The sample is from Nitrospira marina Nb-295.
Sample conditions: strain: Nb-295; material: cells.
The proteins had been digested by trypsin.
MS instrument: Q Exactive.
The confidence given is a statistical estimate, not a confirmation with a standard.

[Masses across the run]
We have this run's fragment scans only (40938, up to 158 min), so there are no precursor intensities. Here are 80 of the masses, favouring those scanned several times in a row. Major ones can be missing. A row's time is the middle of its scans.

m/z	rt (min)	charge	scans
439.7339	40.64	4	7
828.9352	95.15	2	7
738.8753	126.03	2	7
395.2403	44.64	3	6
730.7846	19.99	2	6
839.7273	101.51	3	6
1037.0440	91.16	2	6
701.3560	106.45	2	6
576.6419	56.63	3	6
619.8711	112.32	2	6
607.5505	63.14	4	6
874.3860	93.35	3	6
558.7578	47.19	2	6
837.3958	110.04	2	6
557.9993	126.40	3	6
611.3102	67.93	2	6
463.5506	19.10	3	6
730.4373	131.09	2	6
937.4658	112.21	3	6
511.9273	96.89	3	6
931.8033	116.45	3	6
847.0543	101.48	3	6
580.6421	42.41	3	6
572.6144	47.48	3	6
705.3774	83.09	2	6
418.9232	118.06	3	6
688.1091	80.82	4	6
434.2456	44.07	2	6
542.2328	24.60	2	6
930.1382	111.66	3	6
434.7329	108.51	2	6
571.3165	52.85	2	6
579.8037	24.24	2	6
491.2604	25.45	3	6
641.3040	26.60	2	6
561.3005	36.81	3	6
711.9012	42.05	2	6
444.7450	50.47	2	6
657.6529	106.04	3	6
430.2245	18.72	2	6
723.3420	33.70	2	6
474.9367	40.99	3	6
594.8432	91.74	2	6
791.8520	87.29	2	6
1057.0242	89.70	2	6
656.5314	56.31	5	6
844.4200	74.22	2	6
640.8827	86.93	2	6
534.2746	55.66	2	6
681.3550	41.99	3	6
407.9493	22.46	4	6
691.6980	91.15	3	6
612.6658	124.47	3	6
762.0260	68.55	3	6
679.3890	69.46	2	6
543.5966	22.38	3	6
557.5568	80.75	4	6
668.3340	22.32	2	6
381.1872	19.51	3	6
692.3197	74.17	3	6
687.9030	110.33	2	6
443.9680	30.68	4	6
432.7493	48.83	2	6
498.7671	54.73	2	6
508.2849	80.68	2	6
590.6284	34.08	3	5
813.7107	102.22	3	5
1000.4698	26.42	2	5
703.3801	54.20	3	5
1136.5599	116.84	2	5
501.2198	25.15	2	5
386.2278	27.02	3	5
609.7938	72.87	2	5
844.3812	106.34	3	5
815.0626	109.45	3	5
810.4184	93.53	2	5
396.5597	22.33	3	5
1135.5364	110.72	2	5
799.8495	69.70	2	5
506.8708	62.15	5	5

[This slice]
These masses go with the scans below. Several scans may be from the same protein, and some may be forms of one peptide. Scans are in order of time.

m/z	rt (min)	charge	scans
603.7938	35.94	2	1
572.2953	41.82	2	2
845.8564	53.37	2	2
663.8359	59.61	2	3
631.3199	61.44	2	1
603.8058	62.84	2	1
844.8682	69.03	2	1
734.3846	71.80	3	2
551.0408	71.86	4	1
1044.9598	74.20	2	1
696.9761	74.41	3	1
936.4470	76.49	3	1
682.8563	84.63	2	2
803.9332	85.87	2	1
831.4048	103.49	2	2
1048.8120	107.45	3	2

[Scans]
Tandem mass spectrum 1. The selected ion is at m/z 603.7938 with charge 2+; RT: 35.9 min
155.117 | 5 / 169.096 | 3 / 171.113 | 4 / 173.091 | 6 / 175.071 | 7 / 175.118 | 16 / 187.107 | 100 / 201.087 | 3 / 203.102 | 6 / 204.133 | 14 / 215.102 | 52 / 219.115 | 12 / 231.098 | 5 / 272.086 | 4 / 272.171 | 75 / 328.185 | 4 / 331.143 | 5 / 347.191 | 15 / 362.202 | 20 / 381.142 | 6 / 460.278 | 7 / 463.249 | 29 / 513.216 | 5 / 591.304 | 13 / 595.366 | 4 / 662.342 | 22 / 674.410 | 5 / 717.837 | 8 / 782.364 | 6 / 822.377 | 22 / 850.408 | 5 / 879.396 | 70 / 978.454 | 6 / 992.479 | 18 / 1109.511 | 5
Plausible peptides:
1) DVLGC(cam)AQTGTGK - highly likely
2) DVIGC(cam)AQTGTGK - less likely
Mass alone cannot separate the I and L versions.
From: DEAD-box ATP-dependent RNA helicase RhpA (rhlE, B3U4Q3, Nitrospira defluvii)
Assigned peaks for the first candidate: 187.107 [a2] | 879.396 [y9] | 215.102 [b2] | 463.249 [y5] | 822.377 [y8] | 662.342 [y7] | 362.202 [y4] | 992.479 [y10] | 204.133 [y2] | 591.304 [y6] | 331.143 [LGC(cam) internal] | 328.185 [b3] | 171.113 [LG internal]

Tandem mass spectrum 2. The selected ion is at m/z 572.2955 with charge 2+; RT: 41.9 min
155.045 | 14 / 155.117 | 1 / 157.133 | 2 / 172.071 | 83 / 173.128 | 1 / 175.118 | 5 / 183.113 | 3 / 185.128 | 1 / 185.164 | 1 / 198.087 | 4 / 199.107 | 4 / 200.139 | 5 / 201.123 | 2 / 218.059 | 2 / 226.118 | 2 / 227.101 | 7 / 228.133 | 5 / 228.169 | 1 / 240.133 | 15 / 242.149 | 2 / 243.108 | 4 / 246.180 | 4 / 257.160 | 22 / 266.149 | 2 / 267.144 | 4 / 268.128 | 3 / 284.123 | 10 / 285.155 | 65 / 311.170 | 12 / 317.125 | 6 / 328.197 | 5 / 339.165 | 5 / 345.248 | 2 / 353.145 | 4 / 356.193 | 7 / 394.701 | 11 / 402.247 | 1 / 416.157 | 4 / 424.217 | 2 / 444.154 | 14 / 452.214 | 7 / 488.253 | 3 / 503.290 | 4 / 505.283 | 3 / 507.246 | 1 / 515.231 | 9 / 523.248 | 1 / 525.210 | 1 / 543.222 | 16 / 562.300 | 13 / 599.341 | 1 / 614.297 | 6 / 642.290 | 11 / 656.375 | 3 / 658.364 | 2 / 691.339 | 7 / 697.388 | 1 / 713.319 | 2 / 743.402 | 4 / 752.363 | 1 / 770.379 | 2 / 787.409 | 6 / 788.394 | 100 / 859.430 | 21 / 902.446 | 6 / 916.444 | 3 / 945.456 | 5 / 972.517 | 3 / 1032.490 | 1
Plausible peptides:
1) GNLAPEGC(cam)VVK - almost certain
From: Dihydroxy-acid dehydratase (ilvD, D8PIK5, Nitrospira defluvii)
Assigned peaks: 788.394 [y7] | 172.071 [b2] | 285.155 [b3] | 257.160 [a3] | 859.430 [y8] | 543.222 [PEGC(cam)V internal] | 444.154 [PEGC(cam) internal] | 155.045 [b2-NH3] | 562.300 [y5] | 642.290 [PEGC(cam)VV internal] | 394.701 [y7^2] | 284.123 [PEG internal] | 691.339 [y6] | 227.101 [PE internal] | 356.193 [b4] | 317.125 [GC(cam)V internal] | 339.165 [b4-NH3] | 200.139 [NL-CO internal] | 328.197 [a4] | 228.133 [NL internal] | 246.180 [y2] | 267.144 [b3-H2O] | 199.107 [PE-CO internal] | 268.128 [b3-NH3] | 972.517 [y9] | 488.253 [y4-NH3] | 505.283 [y4] | 157.133 [LA-CO internal] | 218.059 [GC(cam) internal] | 770.379 [y7-H2O] | 345.248 [y3] | 185.128 [LA internal] | 228.169 [y2-H2O]

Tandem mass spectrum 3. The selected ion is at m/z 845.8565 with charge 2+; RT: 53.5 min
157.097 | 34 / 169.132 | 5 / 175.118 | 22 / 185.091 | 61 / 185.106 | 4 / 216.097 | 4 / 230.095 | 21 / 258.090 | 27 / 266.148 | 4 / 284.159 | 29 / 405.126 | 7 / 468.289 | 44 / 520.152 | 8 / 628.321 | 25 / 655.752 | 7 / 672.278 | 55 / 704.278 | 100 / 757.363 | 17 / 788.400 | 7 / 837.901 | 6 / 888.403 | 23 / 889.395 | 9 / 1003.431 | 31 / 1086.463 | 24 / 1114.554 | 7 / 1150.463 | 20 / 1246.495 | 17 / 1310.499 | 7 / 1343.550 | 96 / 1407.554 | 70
Plausible peptides:
1) SPVPC(cam)M(ox)DMEC(cam)PPVR - almost certain
From: Pyruvate:ferredoxin oxidoreductase, alpha subunit (NSPZN2_10338, A0ABM8QEV7, Nitrospira defluvii)
Assigned peaks: 704.278 [y11^2] | 1343.550 [y11-CH4SO] | 1407.554 [y11] | 185.091 [b2] | 672.278 [y11-CH4SO^2] | 468.289 [y4] | 157.097 [a2] | 1003.431 [y8] | 284.159 [b3] | 258.090 [PC(cam) internal] | 628.321 [y5] | 1086.463 [y9-CH4SO] | 888.403 [y7] | 175.118 [y1] | 230.095 [PC(cam)-CO internal] | 1150.463 [y9] | 1246.495 [y10-CH4SO] | 757.363 [y6] | 520.152 [PC(cam)M(ox)D internal] | 405.126 [PC(cam)M(ox) internal] | 1310.499 [y10] | 655.752 [y10^2] | 266.148 [b3-H2O]

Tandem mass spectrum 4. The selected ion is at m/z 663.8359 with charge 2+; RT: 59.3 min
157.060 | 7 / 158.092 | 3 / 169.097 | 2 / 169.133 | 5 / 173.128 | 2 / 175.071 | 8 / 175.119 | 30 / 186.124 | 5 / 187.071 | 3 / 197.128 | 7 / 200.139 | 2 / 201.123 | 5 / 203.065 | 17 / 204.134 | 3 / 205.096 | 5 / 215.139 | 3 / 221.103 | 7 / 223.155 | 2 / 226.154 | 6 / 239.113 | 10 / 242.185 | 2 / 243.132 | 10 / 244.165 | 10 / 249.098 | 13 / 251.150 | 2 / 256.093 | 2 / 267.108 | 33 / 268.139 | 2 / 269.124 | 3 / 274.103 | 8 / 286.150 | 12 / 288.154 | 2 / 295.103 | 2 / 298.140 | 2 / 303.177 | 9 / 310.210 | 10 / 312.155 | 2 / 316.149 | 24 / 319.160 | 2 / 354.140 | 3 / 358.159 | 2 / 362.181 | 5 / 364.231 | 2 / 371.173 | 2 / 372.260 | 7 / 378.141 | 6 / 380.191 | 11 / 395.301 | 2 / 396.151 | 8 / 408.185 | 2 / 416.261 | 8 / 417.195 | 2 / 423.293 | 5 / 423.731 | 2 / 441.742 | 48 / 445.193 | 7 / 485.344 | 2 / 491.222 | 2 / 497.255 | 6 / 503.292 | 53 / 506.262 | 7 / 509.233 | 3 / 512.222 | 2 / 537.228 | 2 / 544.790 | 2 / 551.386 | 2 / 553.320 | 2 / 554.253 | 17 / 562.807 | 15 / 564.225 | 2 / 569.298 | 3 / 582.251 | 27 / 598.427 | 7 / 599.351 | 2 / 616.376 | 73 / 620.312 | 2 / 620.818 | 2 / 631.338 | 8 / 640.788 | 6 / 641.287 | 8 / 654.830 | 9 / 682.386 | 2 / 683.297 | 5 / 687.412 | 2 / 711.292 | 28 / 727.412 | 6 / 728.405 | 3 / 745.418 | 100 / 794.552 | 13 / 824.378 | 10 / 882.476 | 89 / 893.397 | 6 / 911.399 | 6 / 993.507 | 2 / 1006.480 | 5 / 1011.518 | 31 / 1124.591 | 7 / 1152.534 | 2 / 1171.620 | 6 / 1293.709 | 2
Plausible peptides: no reliable match

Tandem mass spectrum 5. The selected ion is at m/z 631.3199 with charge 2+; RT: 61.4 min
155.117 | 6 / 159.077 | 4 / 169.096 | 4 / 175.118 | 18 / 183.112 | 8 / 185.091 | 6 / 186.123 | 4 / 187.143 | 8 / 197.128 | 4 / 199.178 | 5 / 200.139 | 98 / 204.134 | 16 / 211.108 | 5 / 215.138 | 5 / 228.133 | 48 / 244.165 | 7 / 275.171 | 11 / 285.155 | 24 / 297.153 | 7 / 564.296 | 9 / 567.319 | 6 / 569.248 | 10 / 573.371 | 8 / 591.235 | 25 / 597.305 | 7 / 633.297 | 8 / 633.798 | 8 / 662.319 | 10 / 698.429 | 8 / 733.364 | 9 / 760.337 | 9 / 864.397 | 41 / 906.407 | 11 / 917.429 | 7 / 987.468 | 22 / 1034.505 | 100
Plausible peptides:
1) NIGIMAHIDAGK with a sodium ion in place of a proton (+21.982 Da) (unlocalised) - highly likely
From: Elongation factor G (fusA, A0A0K2G9I2, Nitrospira moscoviensis)
Assigned peaks: 1034.505 [y10] | 200.139 [a2] | 228.133 [b2] | 864.397 [y8] | 285.155 [b3] | 987.468 [b9] | 204.134 [y2] | 275.171 [y3] | 662.319 [y6] | 733.364 [y7] | 211.108 [b2-NH3] | 186.123 [y2-H2O]

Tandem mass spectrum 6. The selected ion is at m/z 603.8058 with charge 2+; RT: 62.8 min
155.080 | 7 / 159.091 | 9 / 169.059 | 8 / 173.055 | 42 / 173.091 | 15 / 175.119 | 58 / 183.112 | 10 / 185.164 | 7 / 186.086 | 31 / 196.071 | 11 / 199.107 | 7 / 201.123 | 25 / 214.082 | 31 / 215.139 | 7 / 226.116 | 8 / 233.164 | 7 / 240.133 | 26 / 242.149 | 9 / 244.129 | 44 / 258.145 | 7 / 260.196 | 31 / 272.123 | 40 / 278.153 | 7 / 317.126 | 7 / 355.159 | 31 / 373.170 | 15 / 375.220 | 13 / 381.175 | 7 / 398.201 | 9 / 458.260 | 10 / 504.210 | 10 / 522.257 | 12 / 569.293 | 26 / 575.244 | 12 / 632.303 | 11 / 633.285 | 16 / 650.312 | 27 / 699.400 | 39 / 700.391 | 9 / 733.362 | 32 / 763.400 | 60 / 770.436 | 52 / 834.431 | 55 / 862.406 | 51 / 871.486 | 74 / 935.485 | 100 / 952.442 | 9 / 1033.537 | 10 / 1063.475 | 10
Plausible peptides: no confident match

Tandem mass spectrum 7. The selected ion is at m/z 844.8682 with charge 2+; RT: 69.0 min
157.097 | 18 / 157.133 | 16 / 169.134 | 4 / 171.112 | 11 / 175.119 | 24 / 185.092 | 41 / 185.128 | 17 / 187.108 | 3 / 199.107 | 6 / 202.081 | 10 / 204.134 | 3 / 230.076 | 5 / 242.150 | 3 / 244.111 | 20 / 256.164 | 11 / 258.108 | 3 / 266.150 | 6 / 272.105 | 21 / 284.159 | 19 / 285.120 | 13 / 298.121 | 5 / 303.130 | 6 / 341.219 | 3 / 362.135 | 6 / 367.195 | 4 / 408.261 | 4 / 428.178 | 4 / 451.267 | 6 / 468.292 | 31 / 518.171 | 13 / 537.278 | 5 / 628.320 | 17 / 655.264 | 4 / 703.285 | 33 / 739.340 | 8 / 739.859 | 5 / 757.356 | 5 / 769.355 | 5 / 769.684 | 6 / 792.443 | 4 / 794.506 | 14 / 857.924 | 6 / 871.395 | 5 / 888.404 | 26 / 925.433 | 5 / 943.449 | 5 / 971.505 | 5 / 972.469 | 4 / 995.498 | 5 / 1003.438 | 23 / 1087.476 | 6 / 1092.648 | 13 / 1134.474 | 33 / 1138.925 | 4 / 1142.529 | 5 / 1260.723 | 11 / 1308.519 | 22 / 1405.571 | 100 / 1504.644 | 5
Compared with scan 3, this peptide measures about 1.98 Da lighter. Shared peaks include scan 3's b2, b3, y1, y4, y5, y6, y7 and y8. Shifted by that mass, divided by the ion's charge: that scan's y10 to 1308.519, y11 to 1405.571, y11^2 to 703.285.
Plausible peptides:
1) SPVPC(pam)MDMEC(cam)PPVR - highly likely
From: Pyruvate:ferredoxin oxidoreductase, alpha subunit (NSPZN2_10338, A0ABM8QEV7, Nitrospira defluvii)
Assigned peaks: 1405.571 [y11] | 185.092 [b2] | 1134.474 [y9] | 703.285 [y11^2] | 468.292 [y4] | 888.404 [y7] | 175.119 [y1] | 1003.438 [y8] | 1308.519 [y10] | 272.105 [PC(pam) internal] | 244.111 [PC(pam)-CO internal] | 284.159 [b3] | 157.097 [a2] | 628.320 [y5] | 518.171 [PC(pam)MD internal] | 256.164 [a3] | 266.150 [b3-H2O] | 451.267 [y4-NH3] | 757.356 [y6] | 1504.644 [y12]

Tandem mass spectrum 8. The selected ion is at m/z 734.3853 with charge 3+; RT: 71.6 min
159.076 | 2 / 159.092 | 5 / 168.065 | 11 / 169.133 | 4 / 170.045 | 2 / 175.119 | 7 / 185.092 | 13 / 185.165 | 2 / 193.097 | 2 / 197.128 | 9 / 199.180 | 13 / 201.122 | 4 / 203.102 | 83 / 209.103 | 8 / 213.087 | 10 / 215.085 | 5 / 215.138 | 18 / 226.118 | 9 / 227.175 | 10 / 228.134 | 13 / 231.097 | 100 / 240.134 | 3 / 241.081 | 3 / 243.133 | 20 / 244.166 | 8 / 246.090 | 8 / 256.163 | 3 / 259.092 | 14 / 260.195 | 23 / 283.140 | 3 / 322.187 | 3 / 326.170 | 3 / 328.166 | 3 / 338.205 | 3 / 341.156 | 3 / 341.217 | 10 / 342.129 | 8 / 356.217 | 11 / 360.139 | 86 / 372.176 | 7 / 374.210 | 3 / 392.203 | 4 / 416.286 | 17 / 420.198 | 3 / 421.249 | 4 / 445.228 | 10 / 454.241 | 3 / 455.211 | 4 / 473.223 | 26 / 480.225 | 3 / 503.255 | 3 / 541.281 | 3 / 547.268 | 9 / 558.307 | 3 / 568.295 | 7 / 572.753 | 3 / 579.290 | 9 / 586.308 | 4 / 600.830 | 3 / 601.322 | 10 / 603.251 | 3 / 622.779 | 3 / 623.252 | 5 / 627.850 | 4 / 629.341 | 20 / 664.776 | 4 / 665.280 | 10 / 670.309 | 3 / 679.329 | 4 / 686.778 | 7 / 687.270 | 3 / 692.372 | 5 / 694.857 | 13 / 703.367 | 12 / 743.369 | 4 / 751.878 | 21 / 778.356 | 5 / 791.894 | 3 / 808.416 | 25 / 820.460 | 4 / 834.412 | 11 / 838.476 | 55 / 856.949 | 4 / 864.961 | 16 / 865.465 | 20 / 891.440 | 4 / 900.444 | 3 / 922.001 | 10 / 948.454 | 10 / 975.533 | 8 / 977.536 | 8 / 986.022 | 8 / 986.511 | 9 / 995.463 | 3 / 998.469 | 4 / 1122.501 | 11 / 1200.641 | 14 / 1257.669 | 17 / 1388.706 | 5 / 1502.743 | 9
Plausible peptides:
1) TEELLLNMGPQHPSTHGVLK - almost certain
From: NADH-quinone oxidoreductase subunit D (nuoD, D8P9V6, Nitrospira defluvii)
Assigned peaks: 231.097 [b2] | 360.139 [b3] | 203.102 [a2] | 838.476 [y8] | 473.223 [b4] | 808.416 [y15^2] | 260.195 [y2] | 751.878 [y14^2] | 629.341 [y12^2] | 243.133 [EL internal] | 865.465 [y16^2+i] | 215.138 [EL-CO internal] | 1257.669 [y12] | 416.286 [y4] | 864.961 [y16^2] | 259.092 [EE internal] | 1200.641 [y11] | 199.180 [LL-CO internal] | 228.134 [LN internal] | 185.092 [PS internal] | 694.857 [y13^2] | 356.217 [ELL internal] | 445.228 [a4] | 341.217 [LLN internal] | 227.175 [LL internal] | 213.087 [b2-H2O] | 1502.743 [y14] | 579.290 [PSTHGV internal] | 226.118 [PQ internal] | 975.533 [y9] | 246.090 [NM internal] | 986.022 [y18^2] | 342.129 [b3-H2O] | 568.295 [b5-H2O] | 372.176 [EEL internal] | 1388.706 [y13] | 743.369 [y14-NH3^2] | 586.308 [b5] | 820.460 [y8-H2O] | 455.211 [b4-H2O] | 283.140 [GPQ internal] | 420.198 [GPQH internal] | 338.205 [ELL-H2O internal] | 600.830 [y11^2] | 241.081 [EE-H2O internal] | 558.307 [a5]

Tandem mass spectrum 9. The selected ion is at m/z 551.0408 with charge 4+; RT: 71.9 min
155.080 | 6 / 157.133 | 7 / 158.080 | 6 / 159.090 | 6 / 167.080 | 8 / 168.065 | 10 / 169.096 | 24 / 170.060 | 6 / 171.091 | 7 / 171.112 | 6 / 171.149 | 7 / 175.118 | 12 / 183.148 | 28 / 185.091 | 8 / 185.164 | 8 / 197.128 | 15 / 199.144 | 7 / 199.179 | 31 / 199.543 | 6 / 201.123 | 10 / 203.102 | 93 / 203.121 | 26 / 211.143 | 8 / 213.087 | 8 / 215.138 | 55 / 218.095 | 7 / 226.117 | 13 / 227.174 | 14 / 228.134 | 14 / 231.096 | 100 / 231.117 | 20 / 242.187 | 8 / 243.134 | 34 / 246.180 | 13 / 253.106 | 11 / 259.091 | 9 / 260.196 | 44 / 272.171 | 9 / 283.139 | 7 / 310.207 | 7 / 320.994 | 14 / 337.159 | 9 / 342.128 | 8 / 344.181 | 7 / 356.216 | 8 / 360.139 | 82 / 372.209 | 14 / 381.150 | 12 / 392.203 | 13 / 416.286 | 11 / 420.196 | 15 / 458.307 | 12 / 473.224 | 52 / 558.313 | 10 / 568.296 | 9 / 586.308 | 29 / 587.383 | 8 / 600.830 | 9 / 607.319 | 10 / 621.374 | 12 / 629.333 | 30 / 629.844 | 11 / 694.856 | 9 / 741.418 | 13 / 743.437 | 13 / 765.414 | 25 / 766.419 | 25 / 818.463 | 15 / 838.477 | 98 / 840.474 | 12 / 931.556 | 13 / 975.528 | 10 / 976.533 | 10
Same neutral mass as scan 8, at another charge and at about the same time. Recurring here: that scan's b5, y2, y4, y8, y9, y11^2, y12^2 and y13^2.
Plausible peptides:
1) TEELLLNMGPQHPSTHGVLK - almost certain
From: NADH-quinone oxidoreductase subunit D (nuoD, D8P9V6, Nitrospira defluvii)
Assigned peaks: 231.096 [b2] | 838.477 [y8] | 203.102 [a2] | 360.139 [b3] | 215.138 [EL-CO internal] | 473.224 [b4] | 260.196 [y2] | 243.134 [EL internal] | 199.179 [LL-CO internal] | 629.333 [y12^2] | 586.308 [b5] | 420.196 [GPQH internal] | 227.174 [LL internal] | 228.134 [LN internal] | 226.117 [PQ internal] | 741.418 [y7] | 416.286 [y4] | 976.533 [y9+i] | 558.313 [a5] | 975.528 [y9] | 600.830 [y11^2] | 694.856 [y13^2] | 259.091 [EE internal] | 568.296 [b5-H2O] | 213.087 [b2-H2O] | 242.187 [y2-H2O] | 342.128 [b3-H2O] | 185.091 [PS internal] | 167.080 [PS-H2O internal] | 356.216 [ELL internal] | 283.139 [GPQ internal] | 155.080 [GP internal]

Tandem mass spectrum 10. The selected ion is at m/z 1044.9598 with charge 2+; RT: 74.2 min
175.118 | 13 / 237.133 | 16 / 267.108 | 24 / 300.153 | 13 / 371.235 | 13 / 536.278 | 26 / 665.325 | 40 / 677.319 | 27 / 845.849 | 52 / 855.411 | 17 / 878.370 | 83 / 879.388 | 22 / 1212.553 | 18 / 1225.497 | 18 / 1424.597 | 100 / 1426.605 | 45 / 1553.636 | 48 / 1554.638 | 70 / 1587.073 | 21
Plausible peptides:
1) LGEVHEGAATMDWMEQER - highly likely
From: Elongation factor G (fusA, A0A0K2G9I2, Nitrospira moscoviensis)
Assigned peaks: 1424.597 [y12] | 878.370 [y6] | 1554.638 [y13+i] | 845.849 [y14^2] | 1553.636 [y13] | 665.325 [b6] | 536.278 [b5] | 267.108 [HE internal] | 1225.497 [y9] | 237.133 [VH internal] | 175.118 [y1] | 300.153 [b3]

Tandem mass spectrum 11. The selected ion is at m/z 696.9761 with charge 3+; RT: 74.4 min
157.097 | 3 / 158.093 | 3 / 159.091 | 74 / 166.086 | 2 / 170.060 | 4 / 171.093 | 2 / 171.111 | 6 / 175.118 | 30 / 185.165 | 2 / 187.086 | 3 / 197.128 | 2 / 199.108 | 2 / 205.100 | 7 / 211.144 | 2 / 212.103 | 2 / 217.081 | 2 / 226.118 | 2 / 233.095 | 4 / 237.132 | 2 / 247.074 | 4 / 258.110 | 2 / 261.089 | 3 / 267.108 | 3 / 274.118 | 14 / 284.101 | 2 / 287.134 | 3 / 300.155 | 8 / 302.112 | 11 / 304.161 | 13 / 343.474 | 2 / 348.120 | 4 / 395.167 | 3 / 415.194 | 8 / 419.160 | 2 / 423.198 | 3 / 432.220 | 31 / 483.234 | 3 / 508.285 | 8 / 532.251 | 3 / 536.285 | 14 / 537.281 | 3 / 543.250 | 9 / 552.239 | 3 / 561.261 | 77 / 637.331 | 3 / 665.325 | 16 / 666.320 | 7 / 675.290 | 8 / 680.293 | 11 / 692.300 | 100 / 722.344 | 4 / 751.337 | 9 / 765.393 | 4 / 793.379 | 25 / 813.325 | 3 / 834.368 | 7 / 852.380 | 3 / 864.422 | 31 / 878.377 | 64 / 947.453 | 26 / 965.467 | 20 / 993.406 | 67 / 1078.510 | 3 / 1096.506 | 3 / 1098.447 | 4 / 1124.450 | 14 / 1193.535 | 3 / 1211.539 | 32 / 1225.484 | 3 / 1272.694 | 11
The same neutral mass as scan 10, at another charge and at about the same time. Recurring here: scan 10's b3, b5, b6, y1, y6 and y9.
Plausible peptides:
1) LGEVHEGAATMDWMEQER - almost certain
From: Elongation factor G (fusA, A0A0K2G9I2, Nitrospira moscoviensis)
Assigned peaks: 692.300 [y5] | 561.261 [y4] | 159.091 [imm. W] | 993.406 [y7] | 878.377 [y6] | 1211.539 [b12] | 432.220 [y3] | 864.422 [b9] | 175.118 [y1] | 947.453 [b10-H2O] | 793.379 [b8] | 965.467 [b10] | 665.325 [b6] | 536.285 [b5] | 274.118 [DW-CO internal] | 1124.450 [y8] | 304.161 [y2] | 302.112 [DW internal] | 543.250 [y4-H2O] | 508.285 [a5] | 415.194 [y3-NH3] | 300.155 [b3] | 205.100 [TM-CO internal] | 171.111 [b2] | 233.095 [TM internal] | 722.344 [b7] | 247.074 [MD internal] | 348.120 [TMD internal] | 267.108 [HE internal] | 1225.484 [y9] | 637.331 [a6] | 1078.510 [b11-H2O] | 1193.535 [b12-H2O] | 423.198 [GEVH internal] | 395.167 [HEGA internal] | 1096.506 [b11] | 287.134 [y2-NH3] | 158.093 [y1-NH3] | 483.234 [b10^2] | 261.089 [ME internal] | 419.160 [ATMD internal] | 258.110 [EQ internal] | 237.132 [VH internal]

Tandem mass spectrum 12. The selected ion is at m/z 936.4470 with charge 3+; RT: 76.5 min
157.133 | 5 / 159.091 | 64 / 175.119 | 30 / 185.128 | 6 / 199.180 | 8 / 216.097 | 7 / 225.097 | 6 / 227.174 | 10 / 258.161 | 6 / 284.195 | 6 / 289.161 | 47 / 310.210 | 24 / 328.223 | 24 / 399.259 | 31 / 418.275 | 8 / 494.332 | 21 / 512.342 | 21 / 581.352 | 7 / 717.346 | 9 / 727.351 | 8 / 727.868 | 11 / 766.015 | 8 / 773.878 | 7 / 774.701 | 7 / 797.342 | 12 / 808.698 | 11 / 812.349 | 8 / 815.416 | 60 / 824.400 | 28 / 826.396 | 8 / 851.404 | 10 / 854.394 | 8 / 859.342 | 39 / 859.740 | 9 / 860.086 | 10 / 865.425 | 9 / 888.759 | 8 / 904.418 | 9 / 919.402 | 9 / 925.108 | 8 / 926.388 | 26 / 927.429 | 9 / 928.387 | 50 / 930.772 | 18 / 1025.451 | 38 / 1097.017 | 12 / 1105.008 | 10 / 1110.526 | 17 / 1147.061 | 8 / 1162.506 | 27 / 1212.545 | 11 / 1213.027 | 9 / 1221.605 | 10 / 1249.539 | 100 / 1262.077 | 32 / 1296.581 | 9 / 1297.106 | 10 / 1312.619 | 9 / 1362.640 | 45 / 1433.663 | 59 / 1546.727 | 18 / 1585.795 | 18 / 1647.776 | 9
Plausible peptides: no peptide assigned

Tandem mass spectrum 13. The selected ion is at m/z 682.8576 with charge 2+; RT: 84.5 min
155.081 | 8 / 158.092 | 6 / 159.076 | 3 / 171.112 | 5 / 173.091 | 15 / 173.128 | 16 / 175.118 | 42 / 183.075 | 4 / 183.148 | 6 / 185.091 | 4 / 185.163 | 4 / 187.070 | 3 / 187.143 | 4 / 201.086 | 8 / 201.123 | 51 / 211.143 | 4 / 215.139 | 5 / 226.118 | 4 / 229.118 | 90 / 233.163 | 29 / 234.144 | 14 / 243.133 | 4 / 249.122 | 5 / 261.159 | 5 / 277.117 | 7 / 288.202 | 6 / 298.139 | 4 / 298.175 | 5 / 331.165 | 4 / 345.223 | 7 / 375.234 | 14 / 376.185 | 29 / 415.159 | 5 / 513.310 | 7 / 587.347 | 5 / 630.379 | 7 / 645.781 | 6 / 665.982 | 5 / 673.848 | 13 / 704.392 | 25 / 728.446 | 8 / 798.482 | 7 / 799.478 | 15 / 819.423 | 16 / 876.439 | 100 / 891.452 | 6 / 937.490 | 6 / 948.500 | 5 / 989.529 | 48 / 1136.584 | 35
Plausible peptides:
1) VEFLGDTVESIR - almost certain
From: Transcription-repair-coupling factor (mfd, A0A0K2GJ73, Nitrospira moscoviensis)
Assigned peaks: 876.439 [y8] | 229.118 [b2] | 201.123 [a2] | 989.529 [y9] | 175.118 [y1] | 1136.584 [y10] | 376.185 [b3] | 233.163 [FL-CO internal] | 704.392 [y6] | 819.423 [y7] | 375.234 [y3] | 673.848 [p-H2O^2] | 277.117 [EF internal] | 288.202 [y2] | 158.092 [y1-NH3] | 261.159 [FL internal] | 171.112 [LG internal] | 249.122 [EF-CO internal]

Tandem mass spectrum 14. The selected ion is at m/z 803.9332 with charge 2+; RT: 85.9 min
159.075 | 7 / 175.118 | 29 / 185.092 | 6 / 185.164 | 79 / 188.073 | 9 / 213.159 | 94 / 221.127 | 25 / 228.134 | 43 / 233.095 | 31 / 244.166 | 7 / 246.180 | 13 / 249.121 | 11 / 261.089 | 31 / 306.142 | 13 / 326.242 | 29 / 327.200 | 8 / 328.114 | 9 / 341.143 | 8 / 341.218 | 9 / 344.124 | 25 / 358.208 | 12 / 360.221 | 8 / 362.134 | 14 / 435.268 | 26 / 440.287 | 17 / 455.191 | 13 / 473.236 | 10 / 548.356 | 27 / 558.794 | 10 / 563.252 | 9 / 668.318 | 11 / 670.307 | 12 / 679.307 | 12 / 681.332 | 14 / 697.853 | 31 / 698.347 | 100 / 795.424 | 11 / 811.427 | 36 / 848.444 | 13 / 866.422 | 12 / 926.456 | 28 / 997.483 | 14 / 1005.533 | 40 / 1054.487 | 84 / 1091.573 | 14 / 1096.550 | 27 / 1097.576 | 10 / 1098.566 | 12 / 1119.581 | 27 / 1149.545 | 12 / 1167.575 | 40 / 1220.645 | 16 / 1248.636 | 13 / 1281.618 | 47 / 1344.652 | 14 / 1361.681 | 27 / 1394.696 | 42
Plausible peptides:
1) IVLNVGMGEAIQNVK with a sodium ion in place of a proton (+21.982 Da) (unlocalised) - about even
From: Large ribosomal subunit protein uL5 (rplE, A0ABM8R853, Nitrospira defluvii), if the peptide is right
Assigned peaks: 213.159 [b2] | 185.164 [a2] | 1281.618 [y12] | 1394.696 [y13] | 1167.575 [y11] | 697.853 [y13^2] | 326.242 [b3] | 1361.681 [b13] | 1119.581 [b11] | 440.287 [b4] | 1344.652 [b13-NH3] | 246.180 [y2] | 795.424 [p-NH3^2] | 360.221 [y3] | 327.200 [VLN internal]

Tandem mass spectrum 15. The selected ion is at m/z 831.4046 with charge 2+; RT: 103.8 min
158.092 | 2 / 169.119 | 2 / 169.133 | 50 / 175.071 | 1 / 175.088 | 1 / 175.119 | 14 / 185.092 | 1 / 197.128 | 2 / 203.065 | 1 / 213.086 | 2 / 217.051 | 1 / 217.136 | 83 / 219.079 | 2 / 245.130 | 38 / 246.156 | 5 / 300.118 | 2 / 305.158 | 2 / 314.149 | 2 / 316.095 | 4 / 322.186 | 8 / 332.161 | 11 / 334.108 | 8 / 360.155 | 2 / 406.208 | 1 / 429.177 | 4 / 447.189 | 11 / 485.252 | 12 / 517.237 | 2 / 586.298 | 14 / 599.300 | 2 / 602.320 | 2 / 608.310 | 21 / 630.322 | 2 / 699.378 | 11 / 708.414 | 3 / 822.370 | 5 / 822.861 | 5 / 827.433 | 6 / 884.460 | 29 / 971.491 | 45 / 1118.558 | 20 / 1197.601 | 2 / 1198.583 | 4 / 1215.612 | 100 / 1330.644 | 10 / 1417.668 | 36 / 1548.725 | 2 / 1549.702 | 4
Plausible peptides: unknown

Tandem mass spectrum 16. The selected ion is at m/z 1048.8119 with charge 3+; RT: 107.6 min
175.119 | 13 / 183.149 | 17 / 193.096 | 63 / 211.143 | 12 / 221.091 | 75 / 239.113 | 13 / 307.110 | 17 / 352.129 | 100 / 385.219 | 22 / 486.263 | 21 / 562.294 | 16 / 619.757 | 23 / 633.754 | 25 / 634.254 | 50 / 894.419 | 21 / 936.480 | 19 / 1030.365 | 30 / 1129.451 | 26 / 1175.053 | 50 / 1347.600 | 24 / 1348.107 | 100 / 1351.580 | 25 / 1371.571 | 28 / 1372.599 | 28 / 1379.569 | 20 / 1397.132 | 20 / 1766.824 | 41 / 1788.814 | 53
Plausible peptides:
1) GYMVSEEPDVHLPLALC(cam)C(cam)DGFFVTHTK, carrying a sodium ion in place of a proton (+21.982 Da) at an undetermined site - about even
From: Pyruvate:ferredoxin oxidoreductase, alpha subunit (NSPZN2_10338, A0ABM8QEV7, Nitrospira defluvii), if the peptide is right
Assigned peaks: 352.129 [b3] | 221.091 [b2] | 193.096 [a2] | 1175.053 [y20^2] | 1030.365 [b9] | 1371.571 [y11] | 1129.451 [b10] | 1351.580 [a12] | 633.754 [b11^2] | 1347.600 [y23^2] | 385.219 [y3] | 486.263 [y4] | 1397.132 [y24^2] | 1379.569 [b12] | 936.480 [y8] | 183.149 [LP-CO internal] | 239.113 [TH internal] | 211.143 [LP internal]

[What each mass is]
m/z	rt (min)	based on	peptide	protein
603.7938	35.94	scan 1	DVLGC(cam)AQTGTGK	rhlE
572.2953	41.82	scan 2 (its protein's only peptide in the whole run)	GNLAPEGC(cam)VVK	ilvD (rests on one peptide)
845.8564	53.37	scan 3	SPVPC(cam)M(ox)DMEC(cam)PPVR	Pyruvate:ferredoxin oxidoreductase, alpha subunit (A0ABM8QEV7)
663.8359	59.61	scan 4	unlabelled	-
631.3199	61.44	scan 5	NIGIMAHIDAGK, carrying a sodium ion in place of a proton (+21.982 Da) at an undetermined site	fusA
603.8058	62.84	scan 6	unlabelled	-
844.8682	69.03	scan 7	SPVPC(pam)MDMEC(cam)PPVR	Pyruvate:ferredoxin oxidoreductase, alpha subunit (A0ABM8QEV7)
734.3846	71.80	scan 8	TEELLLNMGPQHPSTHGVLK	nuoD
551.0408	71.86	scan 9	TEELLLNMGPQHPSTHGVLK	nuoD
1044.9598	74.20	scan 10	LGEVHEGAATMDWMEQER	fusA
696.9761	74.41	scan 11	LGEVHEGAATMDWMEQER	fusA
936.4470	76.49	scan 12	unlabelled	-
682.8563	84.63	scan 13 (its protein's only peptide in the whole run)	VEFLGDTVESIR	mfd (rests on one peptide)
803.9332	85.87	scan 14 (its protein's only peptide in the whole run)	IVLNVGMGEAIQNVK plus a sodium ion in place of a proton (+21.982 Da), site not determined (only a guess)	rplE, if the peptide is right (rests on one peptide)
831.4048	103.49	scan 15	unlabelled	-
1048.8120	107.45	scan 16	GYMVSEEPDVHLPLALC(cam)C(cam)DGFFVTHTK plus a sodium ion in place of a proton (+21.982 Da), site not determined (only a guess)	Pyruvate:ferredoxin oxidoreductase, alpha subunit (A0ABM8QEV7), if the peptide is right

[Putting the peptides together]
- Scans 5, 10 and 11: 2 peptides of Elongation factor G (fusA, A0A0K2G9I2, Nitrospira moscoviensis). These scans cover residues 12-23 and 40-57 of its 693 residues.